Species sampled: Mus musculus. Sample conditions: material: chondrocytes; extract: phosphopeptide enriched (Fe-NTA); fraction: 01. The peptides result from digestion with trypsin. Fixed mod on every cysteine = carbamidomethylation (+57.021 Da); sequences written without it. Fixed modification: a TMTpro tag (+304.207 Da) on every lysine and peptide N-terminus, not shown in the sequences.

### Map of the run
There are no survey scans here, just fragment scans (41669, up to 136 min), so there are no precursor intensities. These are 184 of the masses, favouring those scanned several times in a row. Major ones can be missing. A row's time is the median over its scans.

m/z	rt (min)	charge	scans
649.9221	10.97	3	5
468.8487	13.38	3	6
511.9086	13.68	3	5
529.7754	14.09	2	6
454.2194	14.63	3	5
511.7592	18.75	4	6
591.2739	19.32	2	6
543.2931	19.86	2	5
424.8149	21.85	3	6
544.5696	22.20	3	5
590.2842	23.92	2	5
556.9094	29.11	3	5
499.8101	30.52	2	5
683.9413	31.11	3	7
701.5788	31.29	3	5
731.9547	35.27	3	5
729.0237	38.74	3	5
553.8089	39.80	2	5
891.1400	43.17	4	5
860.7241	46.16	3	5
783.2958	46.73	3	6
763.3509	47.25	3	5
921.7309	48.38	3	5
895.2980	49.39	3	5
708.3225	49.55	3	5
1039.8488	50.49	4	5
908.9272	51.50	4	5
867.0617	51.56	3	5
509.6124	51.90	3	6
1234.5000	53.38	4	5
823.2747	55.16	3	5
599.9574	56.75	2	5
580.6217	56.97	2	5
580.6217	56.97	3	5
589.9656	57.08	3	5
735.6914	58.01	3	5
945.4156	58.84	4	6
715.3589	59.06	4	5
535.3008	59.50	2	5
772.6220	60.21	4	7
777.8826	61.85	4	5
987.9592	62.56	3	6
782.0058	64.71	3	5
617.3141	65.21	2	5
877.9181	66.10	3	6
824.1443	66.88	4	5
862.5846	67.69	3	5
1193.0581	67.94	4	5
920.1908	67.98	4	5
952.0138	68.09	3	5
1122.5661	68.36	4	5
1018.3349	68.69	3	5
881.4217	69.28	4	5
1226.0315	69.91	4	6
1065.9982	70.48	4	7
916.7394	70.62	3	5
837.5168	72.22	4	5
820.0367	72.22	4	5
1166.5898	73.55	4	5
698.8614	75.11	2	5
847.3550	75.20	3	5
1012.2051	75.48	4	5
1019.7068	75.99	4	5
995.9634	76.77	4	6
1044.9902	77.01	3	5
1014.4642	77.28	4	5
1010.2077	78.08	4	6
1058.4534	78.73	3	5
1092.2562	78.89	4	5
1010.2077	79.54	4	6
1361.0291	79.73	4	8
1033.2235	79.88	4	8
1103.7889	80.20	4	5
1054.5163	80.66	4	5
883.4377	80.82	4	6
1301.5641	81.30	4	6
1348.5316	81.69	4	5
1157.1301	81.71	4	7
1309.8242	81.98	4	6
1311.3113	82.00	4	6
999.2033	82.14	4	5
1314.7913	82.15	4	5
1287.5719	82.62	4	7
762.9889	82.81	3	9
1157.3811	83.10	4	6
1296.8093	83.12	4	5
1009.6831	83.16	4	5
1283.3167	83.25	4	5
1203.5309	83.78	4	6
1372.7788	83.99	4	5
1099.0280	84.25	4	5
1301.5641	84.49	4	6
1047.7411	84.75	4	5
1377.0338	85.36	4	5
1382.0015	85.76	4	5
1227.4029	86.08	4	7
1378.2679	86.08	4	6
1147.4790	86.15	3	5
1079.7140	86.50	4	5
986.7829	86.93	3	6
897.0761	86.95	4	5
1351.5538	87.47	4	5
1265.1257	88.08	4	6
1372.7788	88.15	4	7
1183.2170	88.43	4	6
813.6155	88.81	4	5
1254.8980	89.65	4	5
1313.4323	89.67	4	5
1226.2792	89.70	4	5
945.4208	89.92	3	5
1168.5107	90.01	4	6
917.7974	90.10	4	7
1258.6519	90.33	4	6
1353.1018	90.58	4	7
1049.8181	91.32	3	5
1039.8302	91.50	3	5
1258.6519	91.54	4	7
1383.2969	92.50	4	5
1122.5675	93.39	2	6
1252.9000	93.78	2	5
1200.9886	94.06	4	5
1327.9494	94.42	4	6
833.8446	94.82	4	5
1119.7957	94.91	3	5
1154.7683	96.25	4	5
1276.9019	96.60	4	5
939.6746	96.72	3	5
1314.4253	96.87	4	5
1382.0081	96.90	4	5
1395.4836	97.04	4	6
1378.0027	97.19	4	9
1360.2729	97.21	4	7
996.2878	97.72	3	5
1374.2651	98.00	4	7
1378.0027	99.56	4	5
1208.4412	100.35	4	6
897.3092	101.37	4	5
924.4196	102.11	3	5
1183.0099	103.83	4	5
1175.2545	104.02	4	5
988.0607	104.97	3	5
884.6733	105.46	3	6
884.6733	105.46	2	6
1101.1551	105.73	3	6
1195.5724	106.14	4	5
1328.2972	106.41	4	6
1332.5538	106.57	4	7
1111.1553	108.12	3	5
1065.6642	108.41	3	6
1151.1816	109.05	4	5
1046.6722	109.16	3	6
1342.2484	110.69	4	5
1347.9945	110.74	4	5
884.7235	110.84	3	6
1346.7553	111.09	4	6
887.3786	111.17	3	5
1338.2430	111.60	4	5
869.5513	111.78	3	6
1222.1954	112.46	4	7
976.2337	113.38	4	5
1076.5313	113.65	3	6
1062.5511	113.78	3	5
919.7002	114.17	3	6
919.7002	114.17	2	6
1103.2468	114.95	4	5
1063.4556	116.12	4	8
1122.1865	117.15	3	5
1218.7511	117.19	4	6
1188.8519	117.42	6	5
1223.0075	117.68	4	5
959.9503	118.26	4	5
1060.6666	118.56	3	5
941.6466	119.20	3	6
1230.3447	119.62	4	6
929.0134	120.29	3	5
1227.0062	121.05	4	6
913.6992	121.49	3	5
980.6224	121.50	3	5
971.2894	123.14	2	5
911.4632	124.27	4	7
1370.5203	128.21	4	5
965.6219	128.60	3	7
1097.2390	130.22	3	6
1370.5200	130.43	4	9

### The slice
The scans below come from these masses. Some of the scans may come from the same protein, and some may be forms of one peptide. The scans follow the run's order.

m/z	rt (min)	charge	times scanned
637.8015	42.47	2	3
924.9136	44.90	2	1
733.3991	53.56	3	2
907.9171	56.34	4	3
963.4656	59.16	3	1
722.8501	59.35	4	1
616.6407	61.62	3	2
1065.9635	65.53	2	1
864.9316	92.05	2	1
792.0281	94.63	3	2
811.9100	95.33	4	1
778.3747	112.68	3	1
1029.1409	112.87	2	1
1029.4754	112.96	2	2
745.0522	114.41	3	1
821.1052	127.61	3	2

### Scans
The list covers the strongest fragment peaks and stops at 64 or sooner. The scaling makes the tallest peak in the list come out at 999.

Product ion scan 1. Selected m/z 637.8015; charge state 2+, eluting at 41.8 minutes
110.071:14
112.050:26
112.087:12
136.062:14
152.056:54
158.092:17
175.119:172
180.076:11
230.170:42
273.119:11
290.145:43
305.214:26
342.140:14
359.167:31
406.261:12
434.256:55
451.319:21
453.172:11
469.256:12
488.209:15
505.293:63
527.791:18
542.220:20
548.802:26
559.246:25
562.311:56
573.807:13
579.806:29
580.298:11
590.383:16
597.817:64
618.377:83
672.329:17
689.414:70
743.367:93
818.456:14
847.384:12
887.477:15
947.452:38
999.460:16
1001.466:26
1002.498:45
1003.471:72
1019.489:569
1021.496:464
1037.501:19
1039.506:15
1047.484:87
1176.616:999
Potential peptides: {"EALAES[Phospho]DR": 0.99}
Ions assigned: imm R-NH3 = 112.087; y(1)-NH3 = 158.092; y(1) = 175.119; y(2)-NH3 = 273.119; y(2) = 290.145; intact tag = 305.214; y(3)-H3PO4 = 359.167; a(1) = 406.261; b(1) = 434.256; y(4)-H3PO4 = 488.209; b(2) = 505.293; y(5)-H3PO4 = 559.246; a(3) = 590.383; b(3) = 618.377; y(6)-H3PO4 = 672.329; b(4) = 689.414; y(7)-H3PO4 = 743.367; b(5) = 818.456; b(6)-H3PO4 = 887.477; b(7)-H3PO4 = 1002.498

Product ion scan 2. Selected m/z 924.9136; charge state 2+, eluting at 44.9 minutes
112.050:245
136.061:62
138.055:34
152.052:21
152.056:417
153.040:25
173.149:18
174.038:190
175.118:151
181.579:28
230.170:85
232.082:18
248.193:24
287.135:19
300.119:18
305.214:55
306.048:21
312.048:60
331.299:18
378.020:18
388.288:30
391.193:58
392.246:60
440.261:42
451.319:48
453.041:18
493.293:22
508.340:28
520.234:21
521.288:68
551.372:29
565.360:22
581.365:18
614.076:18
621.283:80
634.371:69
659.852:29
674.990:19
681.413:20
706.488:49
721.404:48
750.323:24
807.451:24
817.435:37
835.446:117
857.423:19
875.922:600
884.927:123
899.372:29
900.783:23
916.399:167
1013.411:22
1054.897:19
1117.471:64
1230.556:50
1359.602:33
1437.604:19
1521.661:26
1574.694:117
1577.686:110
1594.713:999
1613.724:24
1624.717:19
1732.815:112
Potential peptides: {"SELSNPS[Phospho]ETESER": 0.99}
Ions assigned: y(1) = 175.118; y(2)-NH3 = 287.135; intact tag = 305.214; y(3) = 391.193; b(1) = 392.246; a(2) = 493.293; y(4) = 520.234; b(2) = 521.288; y(5) = 621.283; b(3) = 634.371; b(4) = 721.404; y(6) = 750.323; a(5) = 807.451; b(5)-H2O = 817.435; b(5) = 835.446; p-H3PO4²⁺ = 875.922; p-NH3²⁺ = 916.399; y(10)-H3PO4 = 1117.471; y(11)-H3PO4 = 1230.556; y(12)-H3PO4 = 1359.602

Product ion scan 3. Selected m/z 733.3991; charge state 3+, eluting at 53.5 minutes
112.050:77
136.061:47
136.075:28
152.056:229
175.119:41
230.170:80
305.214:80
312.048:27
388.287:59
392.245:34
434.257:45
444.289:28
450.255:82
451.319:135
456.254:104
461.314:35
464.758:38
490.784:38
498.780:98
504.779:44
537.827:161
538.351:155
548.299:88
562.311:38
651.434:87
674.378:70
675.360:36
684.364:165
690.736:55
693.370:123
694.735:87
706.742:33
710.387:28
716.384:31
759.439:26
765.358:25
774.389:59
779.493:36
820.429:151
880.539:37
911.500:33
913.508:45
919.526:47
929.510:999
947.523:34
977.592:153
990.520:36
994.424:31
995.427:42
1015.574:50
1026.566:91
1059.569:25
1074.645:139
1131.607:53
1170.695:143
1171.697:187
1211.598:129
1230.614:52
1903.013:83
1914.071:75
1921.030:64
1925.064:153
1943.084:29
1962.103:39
Potential peptides: {"RPSNST[Phospho]PPPTQLSK": 0.60, "RPSNS[Phospho]TPPPTQLSK": 0.35}
Ions assigned (best match): intact tag = 305.214; y(1) = 451.319; b(1) = 461.314; y(7)²⁺ = 537.827; y(2) = 538.351; b(8)-H3PO4²⁺ = 562.311; y(3) = 651.434; b(4) = 759.439; y(4) = 779.493; y(5) = 880.539; b(6)-H3PO4 = 929.510; y(6) = 977.592; b(7)-H3PO4 = 1026.566; y(7) = 1074.645; y(8) = 1171.697

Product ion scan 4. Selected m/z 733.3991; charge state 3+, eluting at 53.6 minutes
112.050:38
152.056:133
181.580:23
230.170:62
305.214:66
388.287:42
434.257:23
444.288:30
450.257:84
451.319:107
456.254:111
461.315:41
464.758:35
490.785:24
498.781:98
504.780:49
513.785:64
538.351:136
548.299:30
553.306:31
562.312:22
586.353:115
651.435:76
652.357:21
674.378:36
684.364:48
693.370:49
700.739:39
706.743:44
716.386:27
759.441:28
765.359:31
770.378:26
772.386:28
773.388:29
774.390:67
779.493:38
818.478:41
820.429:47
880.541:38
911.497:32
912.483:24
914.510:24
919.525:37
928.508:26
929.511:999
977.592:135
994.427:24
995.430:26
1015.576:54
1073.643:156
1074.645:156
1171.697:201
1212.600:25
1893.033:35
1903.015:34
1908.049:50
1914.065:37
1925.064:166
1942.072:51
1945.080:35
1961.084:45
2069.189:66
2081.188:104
Potential peptides: {"RPSNST[Phospho]PPPTQLSK": 0.65, "RPSNS[Phospho]TPPPTQLSK": 0.30}
Ions assigned (best match): intact tag = 305.214; y(1) = 451.319; b(1) = 461.315; b(7)-H3PO4²⁺ = 513.785; y(2) = 538.351; b(8)-H3PO4²⁺ = 562.312; y(8)²⁺ = 586.353; y(3) = 651.435; p-H3PO4³⁺ = 700.739; b(4) = 759.441; y(4) = 779.493; y(5) = 880.541; b(6)-H3PO4 = 929.511; y(6) = 977.592; y(7) = 1074.645; y(8) = 1171.697

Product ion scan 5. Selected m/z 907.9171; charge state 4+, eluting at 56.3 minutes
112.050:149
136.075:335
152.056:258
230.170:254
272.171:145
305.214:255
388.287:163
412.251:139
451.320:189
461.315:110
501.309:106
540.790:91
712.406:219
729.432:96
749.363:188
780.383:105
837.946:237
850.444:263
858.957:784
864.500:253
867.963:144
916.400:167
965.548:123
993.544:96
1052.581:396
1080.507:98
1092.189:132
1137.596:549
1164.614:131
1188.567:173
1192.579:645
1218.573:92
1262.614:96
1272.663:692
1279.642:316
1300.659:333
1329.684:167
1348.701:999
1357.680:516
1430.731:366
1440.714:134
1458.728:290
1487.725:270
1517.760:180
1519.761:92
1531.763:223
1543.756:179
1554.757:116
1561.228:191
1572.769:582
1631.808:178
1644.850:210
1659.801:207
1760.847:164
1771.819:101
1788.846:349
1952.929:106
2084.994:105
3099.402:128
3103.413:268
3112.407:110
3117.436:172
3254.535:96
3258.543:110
Potential peptides: {"RGPNYTSGYGTNSELS[Phospho]NPS[Phospho]ETESERK": 0.50, "RGPNYTSGYGTNSELS[Phospho]NPSET[Phospho]ESERK": 0.35, "RGPNYTSGYGTNSELS[Phospho]NPSETES[Phospho]ERK": 0.10}
Ions assigned (best match): imm Y = 136.075; intact tag = 305.214; y(4)²⁺ = 412.251; y(1) = 451.320; b(1) = 461.315; b(2)-NH3 = 501.309; b(7)²⁺ = 540.790; b(4)-NH3 = 712.406; b(4) = 729.432; a(6) = 965.548; b(6) = 993.544; b(8) = 1137.596; y(7)-H2O = 1164.614; a(9) = 1272.663; b(9) = 1300.659; a(10) = 1329.684; y(9)-H3PO4 = 1348.701; b(10) = 1357.680; a(11) = 1430.731; b(11)-H2O = 1440.714; b(11) = 1458.728; b(12)-H2O = 1554.757; b(12) = 1572.769; a(13) = 1631.808; b(13) = 1659.801; a(14) = 1760.847; b(14)-NH3 = 1771.819; b(14) = 1788.846; b(17)-H3PO4 = 2084.994

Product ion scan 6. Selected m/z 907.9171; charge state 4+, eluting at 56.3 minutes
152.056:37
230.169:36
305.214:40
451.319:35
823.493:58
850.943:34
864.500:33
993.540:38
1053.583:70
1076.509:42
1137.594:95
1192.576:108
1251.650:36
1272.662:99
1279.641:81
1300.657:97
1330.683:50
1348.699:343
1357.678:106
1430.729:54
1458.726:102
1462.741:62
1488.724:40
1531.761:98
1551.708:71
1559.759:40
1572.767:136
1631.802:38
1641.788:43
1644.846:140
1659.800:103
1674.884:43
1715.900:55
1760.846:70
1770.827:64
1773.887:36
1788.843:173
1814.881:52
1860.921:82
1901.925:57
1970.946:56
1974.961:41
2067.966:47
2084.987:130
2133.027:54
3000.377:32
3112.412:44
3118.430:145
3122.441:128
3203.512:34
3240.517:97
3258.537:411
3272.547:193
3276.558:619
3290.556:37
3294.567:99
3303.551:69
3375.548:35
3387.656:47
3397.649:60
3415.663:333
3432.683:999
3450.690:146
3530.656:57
Potential peptides: {"RGPNYTSGYGTNSELS[Phospho]NPS[Phospho]ETESERK": 0.98}
Ions assigned: intact tag = 305.214; y(1) = 451.319; y(4) = 823.493; b(6) = 993.540; y(6) = 1053.583; b(8) = 1137.594; y(8)-H3PO4 = 1251.650; a(9) = 1272.662; b(9) = 1300.657; y(9)-H3PO4 = 1348.699; b(10) = 1357.678; a(11) = 1430.729; b(11) = 1458.726; y(10)-H3PO4 = 1462.741; b(12) = 1572.767; a(13) = 1631.802; b(13)-H2O = 1641.788; b(13) = 1659.800; a(14) = 1760.846; b(14)-H2O = 1770.827; b(14) = 1788.843; b(15) = 1901.925; b(16)-H3PO4 = 1970.946; b(17)-H3PO4 = 2084.987

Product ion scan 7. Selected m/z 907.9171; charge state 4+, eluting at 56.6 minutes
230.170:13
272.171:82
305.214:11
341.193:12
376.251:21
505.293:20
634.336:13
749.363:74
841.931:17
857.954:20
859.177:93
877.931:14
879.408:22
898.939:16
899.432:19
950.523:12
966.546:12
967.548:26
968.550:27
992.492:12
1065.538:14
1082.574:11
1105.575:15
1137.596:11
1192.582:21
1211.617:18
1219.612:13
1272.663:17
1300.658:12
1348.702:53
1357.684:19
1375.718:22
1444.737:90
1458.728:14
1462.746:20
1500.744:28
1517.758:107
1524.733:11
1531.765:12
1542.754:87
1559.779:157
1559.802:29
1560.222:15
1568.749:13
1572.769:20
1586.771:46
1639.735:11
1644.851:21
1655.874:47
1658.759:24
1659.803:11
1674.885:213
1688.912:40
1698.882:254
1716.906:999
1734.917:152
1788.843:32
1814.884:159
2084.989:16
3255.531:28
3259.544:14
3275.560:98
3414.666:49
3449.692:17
Potential peptides: {"RGPNYTSGYGTNSELS[Phospho]NPS[Phospho]ETESERK": 0.40, "RGPNYTSGYGTNSELS[Phospho]NPSETES[Phospho]ERK": 0.30, "RGPNYTSGYGTNSELS[Phospho]NPSET[Phospho]ESERK": 0.20}
Ions assigned (best match): intact tag = 305.214; b(8) = 1137.596; a(9) = 1272.663; b(9) = 1300.658; y(9)-H3PO4 = 1348.702; b(10) = 1357.684; b(11) = 1458.728; y(10)-H3PO4 = 1462.746; b(12) = 1572.769; b(13) = 1659.803; b(14) = 1788.843; b(17)-H3PO4 = 2084.989

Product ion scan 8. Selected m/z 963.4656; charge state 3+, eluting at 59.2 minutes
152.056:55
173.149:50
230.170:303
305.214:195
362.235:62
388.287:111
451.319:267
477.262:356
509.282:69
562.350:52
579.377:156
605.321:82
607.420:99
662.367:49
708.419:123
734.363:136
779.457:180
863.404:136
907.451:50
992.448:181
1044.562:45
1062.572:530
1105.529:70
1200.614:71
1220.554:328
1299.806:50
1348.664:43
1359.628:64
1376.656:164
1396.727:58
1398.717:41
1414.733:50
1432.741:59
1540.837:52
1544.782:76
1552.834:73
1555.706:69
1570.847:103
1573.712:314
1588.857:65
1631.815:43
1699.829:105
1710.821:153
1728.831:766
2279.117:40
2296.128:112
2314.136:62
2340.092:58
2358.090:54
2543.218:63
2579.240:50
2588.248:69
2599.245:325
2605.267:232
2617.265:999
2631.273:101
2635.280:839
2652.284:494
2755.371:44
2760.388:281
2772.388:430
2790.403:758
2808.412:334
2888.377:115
Potential peptides: {"GDQEEELDRPVSS[Phospho]PGEAEQK": 0.85, "GDQEEELDRPVS[Phospho]SPGEAEQK": 0.15}
Ions assigned (best match): intact tag = 305.214; b(1) = 362.235; y(1) = 451.319; b(2) = 477.262; y(2)-NH3 = 562.350; y(2) = 579.377; b(3) = 605.321; y(3) = 708.419; b(4) = 734.363; y(4) = 779.457; b(5) = 863.404; b(6) = 992.448; y(7)-H2O = 1044.562; y(7) = 1062.572; b(7) = 1105.529; b(8) = 1220.554; a(9) = 1348.664; b(9)-NH3 = 1359.628; b(9) = 1376.656; y(12)-H3PO4 = 1570.847; b(13)-H3PO4 = 1728.831; y(18)-H3PO4 = 2314.136; b(19)-H3PO4 = 2340.092; p = 2888.377

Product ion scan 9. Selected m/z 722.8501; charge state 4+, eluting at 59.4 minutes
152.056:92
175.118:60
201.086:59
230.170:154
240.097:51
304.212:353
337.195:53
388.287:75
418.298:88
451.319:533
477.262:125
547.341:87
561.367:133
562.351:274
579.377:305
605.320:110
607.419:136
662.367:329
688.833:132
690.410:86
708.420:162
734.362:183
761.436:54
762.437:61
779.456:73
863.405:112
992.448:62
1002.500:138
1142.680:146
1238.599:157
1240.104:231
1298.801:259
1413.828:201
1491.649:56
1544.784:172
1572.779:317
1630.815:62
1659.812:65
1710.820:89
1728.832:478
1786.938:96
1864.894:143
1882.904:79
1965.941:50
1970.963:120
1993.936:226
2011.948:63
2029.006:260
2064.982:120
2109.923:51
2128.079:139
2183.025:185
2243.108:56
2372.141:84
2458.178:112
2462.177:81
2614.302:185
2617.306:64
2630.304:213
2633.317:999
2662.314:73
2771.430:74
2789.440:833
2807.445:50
Same neutral mass as scan 8, in a different charge state and at about the same time. The peaks in common include scan 8's b(3), b(4), b(5), b(6), y(1), y(2), y(3) and y(4).
Potential peptides: {"GDQEEELDRPVSS[Phospho]PGEAEQK": 0.95}
Ions assigned: y(1) = 451.319; b(2) = 477.262; y(2)-H2O = 561.367; y(2)-NH3 = 562.351; y(2) = 579.377; b(3) = 605.320; b(9)²⁺ = 688.833; y(3)-H2O = 690.410; y(3) = 708.420; b(4) = 734.362; y(4)-NH3 = 762.437; y(4) = 779.456; b(5) = 863.405; b(6) = 992.448; a(11) = 1544.784; b(11) = 1572.779; b(12) = 1659.812; b(13)-H3PO4 = 1728.832; b(15)-H3PO4 = 1882.904; b(16)-H3PO4 = 2011.948; b(16) = 2109.923

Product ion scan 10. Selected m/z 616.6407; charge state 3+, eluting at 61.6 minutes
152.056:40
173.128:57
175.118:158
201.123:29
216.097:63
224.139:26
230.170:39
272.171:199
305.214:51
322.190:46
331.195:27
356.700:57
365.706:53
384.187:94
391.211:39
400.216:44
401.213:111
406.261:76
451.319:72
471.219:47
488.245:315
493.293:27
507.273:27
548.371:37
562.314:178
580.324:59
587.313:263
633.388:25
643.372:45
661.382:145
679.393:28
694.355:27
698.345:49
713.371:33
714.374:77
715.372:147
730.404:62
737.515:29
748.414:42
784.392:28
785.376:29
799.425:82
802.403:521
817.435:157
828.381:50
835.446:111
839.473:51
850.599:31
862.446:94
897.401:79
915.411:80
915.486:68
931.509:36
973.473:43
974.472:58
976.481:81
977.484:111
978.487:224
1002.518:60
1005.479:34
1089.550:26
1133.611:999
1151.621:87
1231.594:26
Potential peptides: {"TSS[Phospho]VSSISQVSPER": 0.75, "TSSVS[Phospho]SISQVSPER": 0.20}
Ions assigned (best match): internal SI-CO = 173.128; y(1) = 175.118; internal SI = 201.123; internal SQ = 216.097; intact tag = 305.214; y(3)-NH3 = 384.187; y(3) = 401.213; b(1) = 406.261; y(4)-NH3 = 471.219; y(4) = 488.245; b(2) = 493.293; b(3)-H3PO4 = 562.314; y(5) = 587.313; b(4)-H3PO4 = 661.382; y(6)-NH3 = 698.345; y(6) = 715.372; b(5)-H3PO4 = 748.414; y(7)-H2O = 784.392; y(7)-NH3 = 785.376; y(7) = 802.403; b(5)-H2O = 828.381; b(6)-H3PO4 = 835.446; b(6)-H2O = 915.411; y(8) = 915.486; y(9) = 1002.518; y(10) = 1089.550

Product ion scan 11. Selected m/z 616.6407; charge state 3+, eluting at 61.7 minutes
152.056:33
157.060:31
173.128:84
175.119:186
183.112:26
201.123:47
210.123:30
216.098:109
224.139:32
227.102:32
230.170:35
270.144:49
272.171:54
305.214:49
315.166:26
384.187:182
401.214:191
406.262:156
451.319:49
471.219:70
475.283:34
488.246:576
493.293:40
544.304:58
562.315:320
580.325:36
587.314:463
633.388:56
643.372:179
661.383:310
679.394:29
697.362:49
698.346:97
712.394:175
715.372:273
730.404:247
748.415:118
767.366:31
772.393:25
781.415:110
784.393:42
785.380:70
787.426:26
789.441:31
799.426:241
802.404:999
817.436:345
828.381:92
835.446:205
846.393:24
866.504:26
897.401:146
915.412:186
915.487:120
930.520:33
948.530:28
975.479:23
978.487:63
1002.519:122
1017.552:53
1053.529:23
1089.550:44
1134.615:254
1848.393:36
Potential peptides: {"TSS[Phospho]VSSISQVSPER": 0.75, "TSSVS[Phospho]SISQVSPER": 0.20}
Ions assigned (best match): internal SI-CO = 173.128; y(1) = 175.119; internal SI-H2O = 183.112; internal SI = 201.123; internal SQ = 216.098; internal PE = 227.102; intact tag = 305.214; internal SQV = 315.166; y(3)-NH3 = 384.187; y(3) = 401.214; b(1) = 406.262; y(4)-NH3 = 471.219; b(2)-H2O = 475.283; y(4) = 488.246; b(2) = 493.293; b(3)-H3PO4 = 562.315; y(5) = 587.314; b(4)-H3PO4 = 661.383; y(6)-H2O = 697.362; y(6)-NH3 = 698.346; y(6) = 715.372; b(5)-H3PO4 = 748.415; y(7)-H2O = 784.393; y(7)-NH3 = 785.380; y(7) = 802.404; b(5)-H2O = 828.381; b(6)-H3PO4 = 835.446; b(5) = 846.393; b(6)-H2O = 915.412; y(8) = 915.487; b(7)-H3PO4 = 948.530; y(9) = 1002.519; y(10) = 1089.550

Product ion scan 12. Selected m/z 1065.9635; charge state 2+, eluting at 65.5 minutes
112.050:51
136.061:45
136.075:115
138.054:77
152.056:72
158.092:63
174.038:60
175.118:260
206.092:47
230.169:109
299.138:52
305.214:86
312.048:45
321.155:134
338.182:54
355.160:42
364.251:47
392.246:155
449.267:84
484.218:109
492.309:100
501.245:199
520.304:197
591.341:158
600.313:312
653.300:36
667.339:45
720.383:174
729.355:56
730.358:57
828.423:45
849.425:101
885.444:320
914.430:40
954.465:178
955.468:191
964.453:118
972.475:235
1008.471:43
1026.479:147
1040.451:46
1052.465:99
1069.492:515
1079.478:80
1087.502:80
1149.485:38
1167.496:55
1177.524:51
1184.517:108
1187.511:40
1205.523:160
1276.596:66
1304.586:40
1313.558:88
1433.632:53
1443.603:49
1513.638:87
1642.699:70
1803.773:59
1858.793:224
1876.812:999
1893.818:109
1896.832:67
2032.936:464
Potential peptides: {"SGAAEEDDS[Phospho]GVEVYYR": 0.99}
Ions assigned: imm Y = 136.075; y(1)-NH3 = 158.092; y(1) = 175.118; intact tag = 305.214; y(2)-NH3 = 321.155; y(2) = 338.182; a(1) = 364.251; b(1) = 392.246; b(2) = 449.267; y(3)-NH3 = 484.218; a(3) = 492.309; y(3) = 501.245; b(3) = 520.304; b(4) = 591.341; y(4) = 600.313; b(5) = 720.383; y(5) = 729.355; y(6) = 828.423; b(6) = 849.425; y(7) = 885.444; y(8)-H3PO4 = 954.465; y(8)-H3PO4 isotope = 955.468; b(7) = 964.453; y(9)-H3PO4 = 1069.492; b(8) = 1079.478; y(10)-H3PO4 = 1184.517; b(10)-H3PO4 = 1205.523; b(11)-H3PO4 = 1304.586; y(11)-H3PO4 = 1313.558; b(12)-H3PO4 = 1433.632; y(13)-H3PO4 = 1513.638

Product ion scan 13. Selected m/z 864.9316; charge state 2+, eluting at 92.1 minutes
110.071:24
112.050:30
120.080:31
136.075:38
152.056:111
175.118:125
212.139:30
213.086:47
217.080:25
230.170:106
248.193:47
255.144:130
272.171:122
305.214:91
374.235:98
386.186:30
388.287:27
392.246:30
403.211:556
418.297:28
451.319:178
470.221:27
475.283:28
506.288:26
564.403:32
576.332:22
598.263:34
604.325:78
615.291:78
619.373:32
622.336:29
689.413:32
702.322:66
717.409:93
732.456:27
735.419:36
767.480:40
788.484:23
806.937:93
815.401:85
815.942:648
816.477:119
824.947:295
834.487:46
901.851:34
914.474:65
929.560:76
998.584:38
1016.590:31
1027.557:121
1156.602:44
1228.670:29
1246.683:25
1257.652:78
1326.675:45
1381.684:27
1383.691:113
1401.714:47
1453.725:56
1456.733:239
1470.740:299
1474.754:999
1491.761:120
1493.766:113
Potential peptides: {"S[Phospho]TELVLSPDMPR": 0.95, "ST[Phospho]ELVLSPDMPR": 0.05}
Ions assigned (best match): y(1) = 175.118; internal PD = 213.086; y(2)-NH3 = 255.144; y(2) = 272.171; intact tag = 305.214; y(3)-NH3 = 386.186; y(3) = 403.211; b(2)-H3PO4 = 475.283; y(5)-NH3 = 598.263; b(3)-H3PO4 = 604.325; y(5) = 615.291; y(6) = 702.322; b(4)-H3PO4 = 717.409; p-H3PO4²⁺ = 815.942; b(5)-H3PO4 = 816.477; b(6)-H3PO4 = 929.560; b(7)-H3PO4 = 1016.590; y(10) = 1156.602; b(9)-H3PO4 = 1228.670; y(11) = 1257.652

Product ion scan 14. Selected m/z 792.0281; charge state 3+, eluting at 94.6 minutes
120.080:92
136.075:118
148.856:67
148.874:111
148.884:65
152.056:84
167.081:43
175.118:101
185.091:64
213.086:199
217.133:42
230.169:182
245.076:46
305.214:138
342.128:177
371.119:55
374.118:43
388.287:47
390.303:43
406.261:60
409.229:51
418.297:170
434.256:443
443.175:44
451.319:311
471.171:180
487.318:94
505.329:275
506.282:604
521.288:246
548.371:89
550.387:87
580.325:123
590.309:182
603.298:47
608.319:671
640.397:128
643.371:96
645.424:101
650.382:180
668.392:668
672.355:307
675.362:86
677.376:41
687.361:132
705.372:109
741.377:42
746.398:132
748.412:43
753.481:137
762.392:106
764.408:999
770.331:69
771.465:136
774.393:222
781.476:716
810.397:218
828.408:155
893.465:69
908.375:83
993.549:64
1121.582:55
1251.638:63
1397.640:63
Potential peptides: {"ISYIPDEEVSS[Phospho]PS[Phospho]PPHR": 0.85, "ISYIPDEEVS[Phospho]SPS[Phospho]PPHR": 0.10}
Ions assigned (best match): imm Y = 136.075; y(1) = 175.118; intact tag = 305.214; internal PDE = 342.128; internal DEE = 374.118; a(1) = 390.303; y(3) = 409.229; b(1) = 418.297; internal PDEE = 471.171; b(2)-H2O = 487.318; b(2) = 505.329; y(4) = 506.282; a(3) = 640.397; b(3)-H2O = 650.382; b(3) = 668.392; y(6)-H3PO4 = 672.355; a(4) = 753.481; y(6) = 770.331; b(4) = 781.476; b(6) = 993.549; b(8) = 1251.638

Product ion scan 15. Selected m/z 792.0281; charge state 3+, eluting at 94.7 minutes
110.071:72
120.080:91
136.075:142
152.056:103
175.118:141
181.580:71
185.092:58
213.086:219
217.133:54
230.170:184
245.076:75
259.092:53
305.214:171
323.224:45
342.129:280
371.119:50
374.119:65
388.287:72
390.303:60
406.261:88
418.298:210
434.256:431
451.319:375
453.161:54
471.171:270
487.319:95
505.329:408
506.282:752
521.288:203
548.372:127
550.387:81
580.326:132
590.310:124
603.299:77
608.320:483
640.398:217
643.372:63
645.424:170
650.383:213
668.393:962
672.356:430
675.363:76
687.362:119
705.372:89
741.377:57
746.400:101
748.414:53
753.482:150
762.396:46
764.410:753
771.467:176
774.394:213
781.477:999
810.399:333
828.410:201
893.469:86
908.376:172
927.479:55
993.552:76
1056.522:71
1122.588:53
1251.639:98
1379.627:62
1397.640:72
Same precursor as scan 14 and at about the same time. Shared peaks include scan 14's b(1), b(2), b(3), b(4), b(6), b(8), y(1) and y(4).
Potential peptides: {"ISYIPDEEVSS[Phospho]PS[Phospho]PPHR": 0.85, "ISYIPDEEVS[Phospho]SPS[Phospho]PPHR": 0.15}
Ions assigned (best match): imm H = 110.071; imm Y = 136.075; y(1) = 175.118; internal PD-CO = 185.092; internal PD = 213.086; internal DE = 245.076; internal EE = 259.092; intact tag = 305.214; internal PDE = 342.129; internal DEE = 374.119; a(1) = 390.303; b(1) = 418.298; internal PDEE = 471.171; b(2)-H2O = 487.319; b(2) = 505.329; y(4) = 506.282; a(3) = 640.398; b(3)-H2O = 650.383; b(3) = 668.393; y(6)-H3PO4 = 672.356; a(4) = 753.482; b(4) = 781.477; b(6) = 993.552; b(7) = 1122.588; b(8) = 1251.639

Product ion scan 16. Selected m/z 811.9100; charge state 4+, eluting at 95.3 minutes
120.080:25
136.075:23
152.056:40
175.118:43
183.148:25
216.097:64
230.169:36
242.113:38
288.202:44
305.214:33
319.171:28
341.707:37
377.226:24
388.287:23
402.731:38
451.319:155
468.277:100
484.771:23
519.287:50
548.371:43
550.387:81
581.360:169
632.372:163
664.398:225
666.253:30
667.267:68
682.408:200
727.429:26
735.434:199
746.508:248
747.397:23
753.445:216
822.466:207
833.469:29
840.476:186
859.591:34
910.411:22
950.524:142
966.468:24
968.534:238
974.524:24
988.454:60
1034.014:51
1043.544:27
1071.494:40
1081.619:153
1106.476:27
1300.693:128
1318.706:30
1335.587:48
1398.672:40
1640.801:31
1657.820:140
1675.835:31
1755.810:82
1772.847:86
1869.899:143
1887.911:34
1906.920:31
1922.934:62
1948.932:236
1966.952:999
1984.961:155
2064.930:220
Potential peptides: {"YLTASQLVPPDNQDTRS[Phospho]NLDITVGSR": 0.90, "YLTASQLVPPDNQDT[Phospho]RSNLDITVGSR": 0.10}
Ions assigned (best match): imm Y = 136.075; y(1) = 175.118; internal SQ = 216.097; intact tag = 305.214; y(3) = 319.171; b(1) = 468.277; y(5) = 519.287; b(2) = 581.360; y(6) = 632.372; b(3)-H2O = 664.398; internal PPDNQD = 667.267; b(3) = 682.408; b(4)-H2O = 735.434; y(7) = 747.397; b(4) = 753.445; b(5)-H2O = 822.466; b(5) = 840.476; b(6)-H2O = 950.524; b(6) = 968.534; y(9) = 974.524; y(10)-H3PO4 = 1043.544; b(7) = 1081.619; y(12)-H3PO4 = 1300.693; y(12) = 1398.672; y(15)-H3PO4 = 1657.820; y(15) = 1755.810; y(16)-H3PO4 = 1772.847; y(17)-H3PO4 = 1869.899; y(18)-H3PO4 = 1966.952; y(18) = 2064.930

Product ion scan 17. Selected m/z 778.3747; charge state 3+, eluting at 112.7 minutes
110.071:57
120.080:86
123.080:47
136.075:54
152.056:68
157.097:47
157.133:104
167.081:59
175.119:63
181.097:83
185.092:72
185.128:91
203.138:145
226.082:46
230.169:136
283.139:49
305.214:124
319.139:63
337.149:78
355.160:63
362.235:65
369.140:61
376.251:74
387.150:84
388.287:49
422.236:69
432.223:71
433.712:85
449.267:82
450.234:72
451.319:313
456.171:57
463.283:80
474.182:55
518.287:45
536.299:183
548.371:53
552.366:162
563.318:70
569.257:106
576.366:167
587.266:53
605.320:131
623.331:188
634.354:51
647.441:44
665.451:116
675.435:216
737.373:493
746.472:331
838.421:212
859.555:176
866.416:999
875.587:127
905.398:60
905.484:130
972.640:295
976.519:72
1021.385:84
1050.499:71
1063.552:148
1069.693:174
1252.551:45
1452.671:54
Potential peptides: {"GSSSNEPSSDSLSS[Phospho]PTLLAL": 0.75, "GSSSNEPSSDSLS[Phospho]SPTLLAL": 0.10, "GSSSNEPSSDSLSSPT[Phospho]LLAL": 0.10}
Ions assigned (best match): y(2)-H2O = 185.128; y(2) = 203.138; intact tag = 305.214; b(1) = 362.235; internal PSSD = 387.150; b(2) = 449.267; internal PSSDS = 474.182; b(3)-H2O = 518.287; b(3) = 536.299; internal PSSDSL = 587.266; b(4)-H2O = 605.320; b(4) = 623.331; b(5) = 737.373; a(6) = 838.421; b(6) = 866.416; b(8) = 1050.499; b(10) = 1252.551; b(12) = 1452.671

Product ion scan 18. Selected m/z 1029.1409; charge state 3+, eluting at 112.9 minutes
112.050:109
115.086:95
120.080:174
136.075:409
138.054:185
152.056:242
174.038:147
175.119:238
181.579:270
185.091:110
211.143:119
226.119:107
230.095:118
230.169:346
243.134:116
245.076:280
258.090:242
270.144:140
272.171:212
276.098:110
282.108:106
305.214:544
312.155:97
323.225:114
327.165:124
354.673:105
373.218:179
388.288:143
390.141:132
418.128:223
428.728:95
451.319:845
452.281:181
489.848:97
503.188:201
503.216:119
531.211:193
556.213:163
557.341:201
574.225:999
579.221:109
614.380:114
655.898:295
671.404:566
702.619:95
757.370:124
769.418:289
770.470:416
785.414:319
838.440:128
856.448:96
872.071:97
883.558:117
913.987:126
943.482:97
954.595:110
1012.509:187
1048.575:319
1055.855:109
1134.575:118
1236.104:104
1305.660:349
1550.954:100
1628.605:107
Potential peptides: {"FFGEASSMTEGYAPCPLS[Phospho]PDLATPR": 0.90}
Ions assigned: imm F = 120.080; imm Y = 136.075; y(1) = 175.119; internal ATP = 270.144; y(2) = 272.171; intact tag = 305.214; y(3) = 373.218; b(1) = 452.281; y(5) = 557.341; y(7) = 769.418; b(4) = 785.414; b(5)-H2O = 838.440; b(5) = 856.448; b(6) = 943.482; b(7)-H2O = 1012.509; y(10)-H3PO4 = 1048.575; y(12)-H3PO4 = 1305.660

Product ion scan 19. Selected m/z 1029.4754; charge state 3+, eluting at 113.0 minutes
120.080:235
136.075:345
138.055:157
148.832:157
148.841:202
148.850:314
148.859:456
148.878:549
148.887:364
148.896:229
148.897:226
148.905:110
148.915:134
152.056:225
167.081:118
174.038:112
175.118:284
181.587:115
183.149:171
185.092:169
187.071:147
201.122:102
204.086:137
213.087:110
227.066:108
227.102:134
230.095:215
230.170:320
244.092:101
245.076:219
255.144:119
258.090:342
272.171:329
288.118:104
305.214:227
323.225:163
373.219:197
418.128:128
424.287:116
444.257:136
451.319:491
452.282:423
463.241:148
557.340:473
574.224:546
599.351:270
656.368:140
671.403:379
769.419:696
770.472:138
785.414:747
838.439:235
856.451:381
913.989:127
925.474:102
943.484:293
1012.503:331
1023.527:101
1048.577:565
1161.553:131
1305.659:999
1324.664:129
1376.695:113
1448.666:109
Potential peptides: {"FFGEASSMTEGYAPCPLS[Phospho]PDLATPR with an M+1 precursor": 0.99}
Ions assigned: imm F = 120.080; imm Y = 136.075; y(1) = 175.118; internal PD-CO = 185.092; internal GE = 187.071; internal PD = 213.087; internal PC-CO = 230.095; y(2)-NH3 = 255.144; internal PC = 258.090; y(2) = 272.171; internal EAS = 288.118; intact tag = 305.214; y(3) = 373.219; a(1) = 424.287; y(4) = 444.257; b(1) = 452.282; y(5) = 557.340; b(2) = 599.351; b(3) = 656.368; y(7) = 769.419; b(4) = 785.414; b(5)-H2O = 838.439; b(5) = 856.451; b(6)-H2O = 925.474; b(6) = 943.484; b(7)-H2O = 1012.503; y(10)-H3PO4 = 1048.577; b(8) = 1161.553; y(12)-H3PO4 = 1305.659; y(13)-H3PO4 = 1376.695; b(11) = 1448.666

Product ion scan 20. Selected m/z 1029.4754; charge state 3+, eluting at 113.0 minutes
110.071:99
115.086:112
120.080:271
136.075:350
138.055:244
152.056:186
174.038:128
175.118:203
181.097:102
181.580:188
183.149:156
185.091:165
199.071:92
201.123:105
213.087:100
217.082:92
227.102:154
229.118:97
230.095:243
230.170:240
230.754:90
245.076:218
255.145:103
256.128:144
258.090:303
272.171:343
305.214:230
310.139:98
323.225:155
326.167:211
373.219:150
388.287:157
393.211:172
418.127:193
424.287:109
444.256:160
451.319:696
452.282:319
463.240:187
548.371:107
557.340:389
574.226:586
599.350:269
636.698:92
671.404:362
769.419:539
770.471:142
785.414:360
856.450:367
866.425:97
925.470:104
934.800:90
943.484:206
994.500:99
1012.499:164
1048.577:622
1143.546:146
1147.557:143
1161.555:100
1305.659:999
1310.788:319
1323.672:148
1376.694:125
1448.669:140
Potential peptides: {"FFGEASSMTEGYAPCPLS[Phospho]PDLATPR with an M+1 precursor": 0.99}
Ions assigned: imm F = 120.080; imm Y = 136.075; y(1) = 175.118; internal PD-CO = 185.091; internal DL-CO = 201.123; internal PD = 213.087; internal DL = 229.118; internal PC-CO = 230.095; y(2)-NH3 = 255.145; internal PC = 258.090; y(2) = 272.171; intact tag = 305.214; y(3) = 373.219; a(1) = 424.287; y(4) = 444.256; b(1) = 452.282; y(5) = 557.340; b(2) = 599.350; y(7) = 769.419; b(4) = 785.414; b(5) = 856.450; b(6)-H2O = 925.470; b(6) = 943.484; b(7)-H2O = 1012.499; y(10)-H3PO4 = 1048.577; b(8)-H2O = 1143.546; b(8) = 1161.555; y(12)-H3PO4 = 1305.659; y(13)-H3PO4 = 1376.694; b(11) = 1448.669

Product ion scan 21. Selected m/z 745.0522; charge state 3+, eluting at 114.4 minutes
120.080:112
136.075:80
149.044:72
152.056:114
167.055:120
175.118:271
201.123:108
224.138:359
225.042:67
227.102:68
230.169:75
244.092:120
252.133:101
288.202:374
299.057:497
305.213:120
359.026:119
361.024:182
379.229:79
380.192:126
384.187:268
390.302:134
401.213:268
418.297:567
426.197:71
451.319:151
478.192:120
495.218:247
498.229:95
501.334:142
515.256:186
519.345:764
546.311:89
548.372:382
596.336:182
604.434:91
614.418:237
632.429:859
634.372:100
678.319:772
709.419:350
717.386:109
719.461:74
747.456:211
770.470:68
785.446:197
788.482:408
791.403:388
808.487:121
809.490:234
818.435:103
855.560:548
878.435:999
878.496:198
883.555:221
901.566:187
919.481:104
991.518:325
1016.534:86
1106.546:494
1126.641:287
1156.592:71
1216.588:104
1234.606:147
Potential peptides: {"ITISS[Phospho]LQDLSIYNPER": 0.90, "ITIS[Phospho]SLQDLSIYNPER": 0.10}
Ions assigned (best match): imm Y = 136.075; y(1) = 175.118; internal IS = 201.123; internal PE = 227.102; internal QD = 244.092; intact tag = 305.213; y(3)-NH3 = 384.187; a(1) = 390.302; y(3) = 401.213; b(1) = 418.297; y(4)-NH3 = 498.229; b(2)-H2O = 501.334; y(4) = 515.256; b(2) = 519.345; a(3) = 604.434; b(3)-H2O = 614.418; b(3) = 632.429; y(5) = 678.319; b(4) = 719.461; b(5)-H3PO4 = 788.482; y(6) = 791.403; y(7) = 878.435; b(6)-H3PO4 = 901.566; y(8) = 991.518; y(9) = 1106.546; y(10)-H2O = 1216.588; y(10) = 1234.606

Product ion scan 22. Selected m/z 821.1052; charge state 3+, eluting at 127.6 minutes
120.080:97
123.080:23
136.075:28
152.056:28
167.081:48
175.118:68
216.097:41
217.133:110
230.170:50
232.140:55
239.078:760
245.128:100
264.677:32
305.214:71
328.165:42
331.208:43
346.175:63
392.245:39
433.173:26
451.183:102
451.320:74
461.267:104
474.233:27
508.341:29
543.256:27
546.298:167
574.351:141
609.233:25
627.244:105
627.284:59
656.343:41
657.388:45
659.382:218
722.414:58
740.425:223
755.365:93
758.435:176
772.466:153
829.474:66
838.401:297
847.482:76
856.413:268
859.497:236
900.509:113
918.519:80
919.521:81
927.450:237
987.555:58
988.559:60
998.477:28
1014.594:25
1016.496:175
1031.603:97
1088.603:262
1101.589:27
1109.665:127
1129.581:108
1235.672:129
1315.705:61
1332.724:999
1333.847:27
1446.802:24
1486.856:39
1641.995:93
Potential peptides: {"SS[Phospho]LTTAALPFTQSILSQVGR": 0.95}
Ions assigned: imm F = 120.080; y(1) = 175.118; internal QS = 216.097; internal PF-CO = 217.133; y(2) = 232.140; internal PF = 245.128; intact tag = 305.214; internal PFT-H2O = 328.165; y(3) = 331.208; internal PFT = 346.175; b(1) = 392.245; b(2)-H3PO4 = 461.267; internal PFTQ = 474.233; y(5) = 546.298; b(3)-H3PO4 = 574.351; y(6) = 659.382; b(4)-H2O = 755.365; y(7) = 772.466; b(6)-H3PO4 = 847.482; b(5)-H2O = 856.413; y(8) = 859.497; b(7)-H3PO4 = 918.519; b(7)-H3PO4 isotope = 919.521; b(6)-H2O = 927.450; y(9) = 987.555; y(9) isotope = 988.559; b(7)-H2O = 998.477; b(7) = 1016.496; b(8)-H3PO4 = 1031.603; y(10) = 1088.603; a(8) = 1101.589; b(8) = 1129.581; y(11) = 1235.672; y(12)-NH3 = 1315.705; y(12) = 1332.724

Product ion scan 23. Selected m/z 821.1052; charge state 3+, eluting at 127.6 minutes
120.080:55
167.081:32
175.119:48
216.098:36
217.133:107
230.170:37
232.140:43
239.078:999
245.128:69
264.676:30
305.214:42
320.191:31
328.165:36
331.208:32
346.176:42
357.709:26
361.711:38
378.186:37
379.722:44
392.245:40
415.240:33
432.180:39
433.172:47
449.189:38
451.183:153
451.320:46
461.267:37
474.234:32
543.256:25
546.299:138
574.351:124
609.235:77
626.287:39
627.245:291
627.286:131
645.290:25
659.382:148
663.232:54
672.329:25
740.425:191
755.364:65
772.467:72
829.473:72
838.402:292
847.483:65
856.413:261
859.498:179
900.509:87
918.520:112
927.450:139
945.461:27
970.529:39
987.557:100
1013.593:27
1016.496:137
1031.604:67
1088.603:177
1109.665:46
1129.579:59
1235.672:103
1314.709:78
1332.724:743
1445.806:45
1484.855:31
The same precursor as scan 22 and at about the same time. Shared peaks include that scan's y(5), y(6), y(7), y(8), y(9), y(10), y(11) and y(12).
Potential peptides: {"SS[Phospho]LTTAALPFTQSILSQVGR": 0.95}
Ions assigned: imm F = 120.080; y(1) = 175.119; internal QS = 216.098; internal PF-CO = 217.133; y(2) = 232.140; internal PF = 245.128; intact tag = 305.214; internal PFT-H2O = 328.165; y(3) = 331.208; internal PFT = 346.176; b(1) = 392.245; b(2)-H3PO4 = 461.267; internal PFTQ = 474.234; y(5) = 546.299; b(3)-H3PO4 = 574.351; y(6) = 659.382; b(3) = 672.329; b(4)-H2O = 755.364; y(7) = 772.467; b(6)-H3PO4 = 847.483; b(5)-H2O = 856.413; y(8) = 859.498; b(7)-H3PO4 = 918.520; b(6)-H2O = 927.450; b(6) = 945.461; y(9)-NH3 = 970.529; y(9) = 987.557; b(7) = 1016.496; b(8)-H3PO4 = 1031.604; y(10) = 1088.603; b(8) = 1129.579; y(11) = 1235.672; y(12)-H2O = 1314.709; y(12) = 1332.724; y(13) = 1445.806

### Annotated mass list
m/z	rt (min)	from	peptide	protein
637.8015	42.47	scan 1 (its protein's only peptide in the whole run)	EALAES[Phospho]DR	Wnk4 (rests on one peptide)
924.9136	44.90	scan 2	SELSNPS[Phospho]ETESER	Fxr1
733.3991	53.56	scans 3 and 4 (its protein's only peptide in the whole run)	RPSNST[Phospho]PPPTQLSK (site uncertain)	Ppp2r5d (rests on one peptide)
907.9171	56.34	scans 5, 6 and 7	RGPNYTSGYGTNSELS[Phospho]NPS[Phospho]ETESERK	Fxr1
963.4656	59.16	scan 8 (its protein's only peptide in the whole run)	GDQEEELDRPVSS[Phospho]PGEAEQK (site uncertain)	Zzef1 (rests on one peptide)
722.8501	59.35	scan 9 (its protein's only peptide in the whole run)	GDQEEELDRPVSS[Phospho]PGEAEQK	Zzef1 (rests on one peptide)
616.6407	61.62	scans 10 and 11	TSS[Phospho]VSSISQVSPER (site uncertain)	Pi4ka
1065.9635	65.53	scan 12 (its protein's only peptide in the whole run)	SGAAEEDDS[Phospho]GVEVYYR	Pdcd11 (rests on one peptide)
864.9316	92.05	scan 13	S[Phospho]TELVLSPDMPR (site uncertain)	Rb1cc1
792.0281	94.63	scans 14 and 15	ISYIPDEEVSS[Phospho]PS[Phospho]PPHR (site uncertain)	Igf2bp2
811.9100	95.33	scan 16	YLTASQLVPPDNQDTRS[Phospho]NLDITVGSR (site uncertain)	Pi4ka
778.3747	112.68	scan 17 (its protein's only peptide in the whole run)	GSSSNEPSSDSLSS[Phospho]PTLLAL (site uncertain)	Fos (rests on one peptide)
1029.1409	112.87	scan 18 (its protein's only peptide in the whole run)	FFGEASSMTEGYAPCPLS[Phospho]PDLATPR	Uvssa (rests on one peptide)
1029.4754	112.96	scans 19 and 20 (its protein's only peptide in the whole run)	FFGEASSMTEGYAPCPLS[Phospho]PDLATPR with an M+1 precursor	Uvssa (rests on one peptide)
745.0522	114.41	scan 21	ITISS[Phospho]LQDLSIYNPER (site uncertain)	Igf2bp2
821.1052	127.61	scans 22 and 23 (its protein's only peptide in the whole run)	SS[Phospho]LTTAALPFTQSILSQVGR	Tbc1d25 (rests on one peptide)

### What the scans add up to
- Scans 2, 5, 6 and 7: 2 peptides of RNA-binding protein FXR1 (Fxr1, Q61584). These scans cover residues 420-445 of its 677 residues.
- Scans 10, 11 and 16: 2 peptides of Phosphatidylinositol 4-kinase alpha (Pi4ka, E9Q3L2). These scans cover residues 258-271 and 1423-1448 of its 2105 residues.
- Scans 14, 15 and 21: 2 peptides of Insulin-like growth factor 2 mRNA-binding protein 2 (Igf2bp2, Q5SF07). These scans cover residues 152-168 and 301-316 of its 592 residues.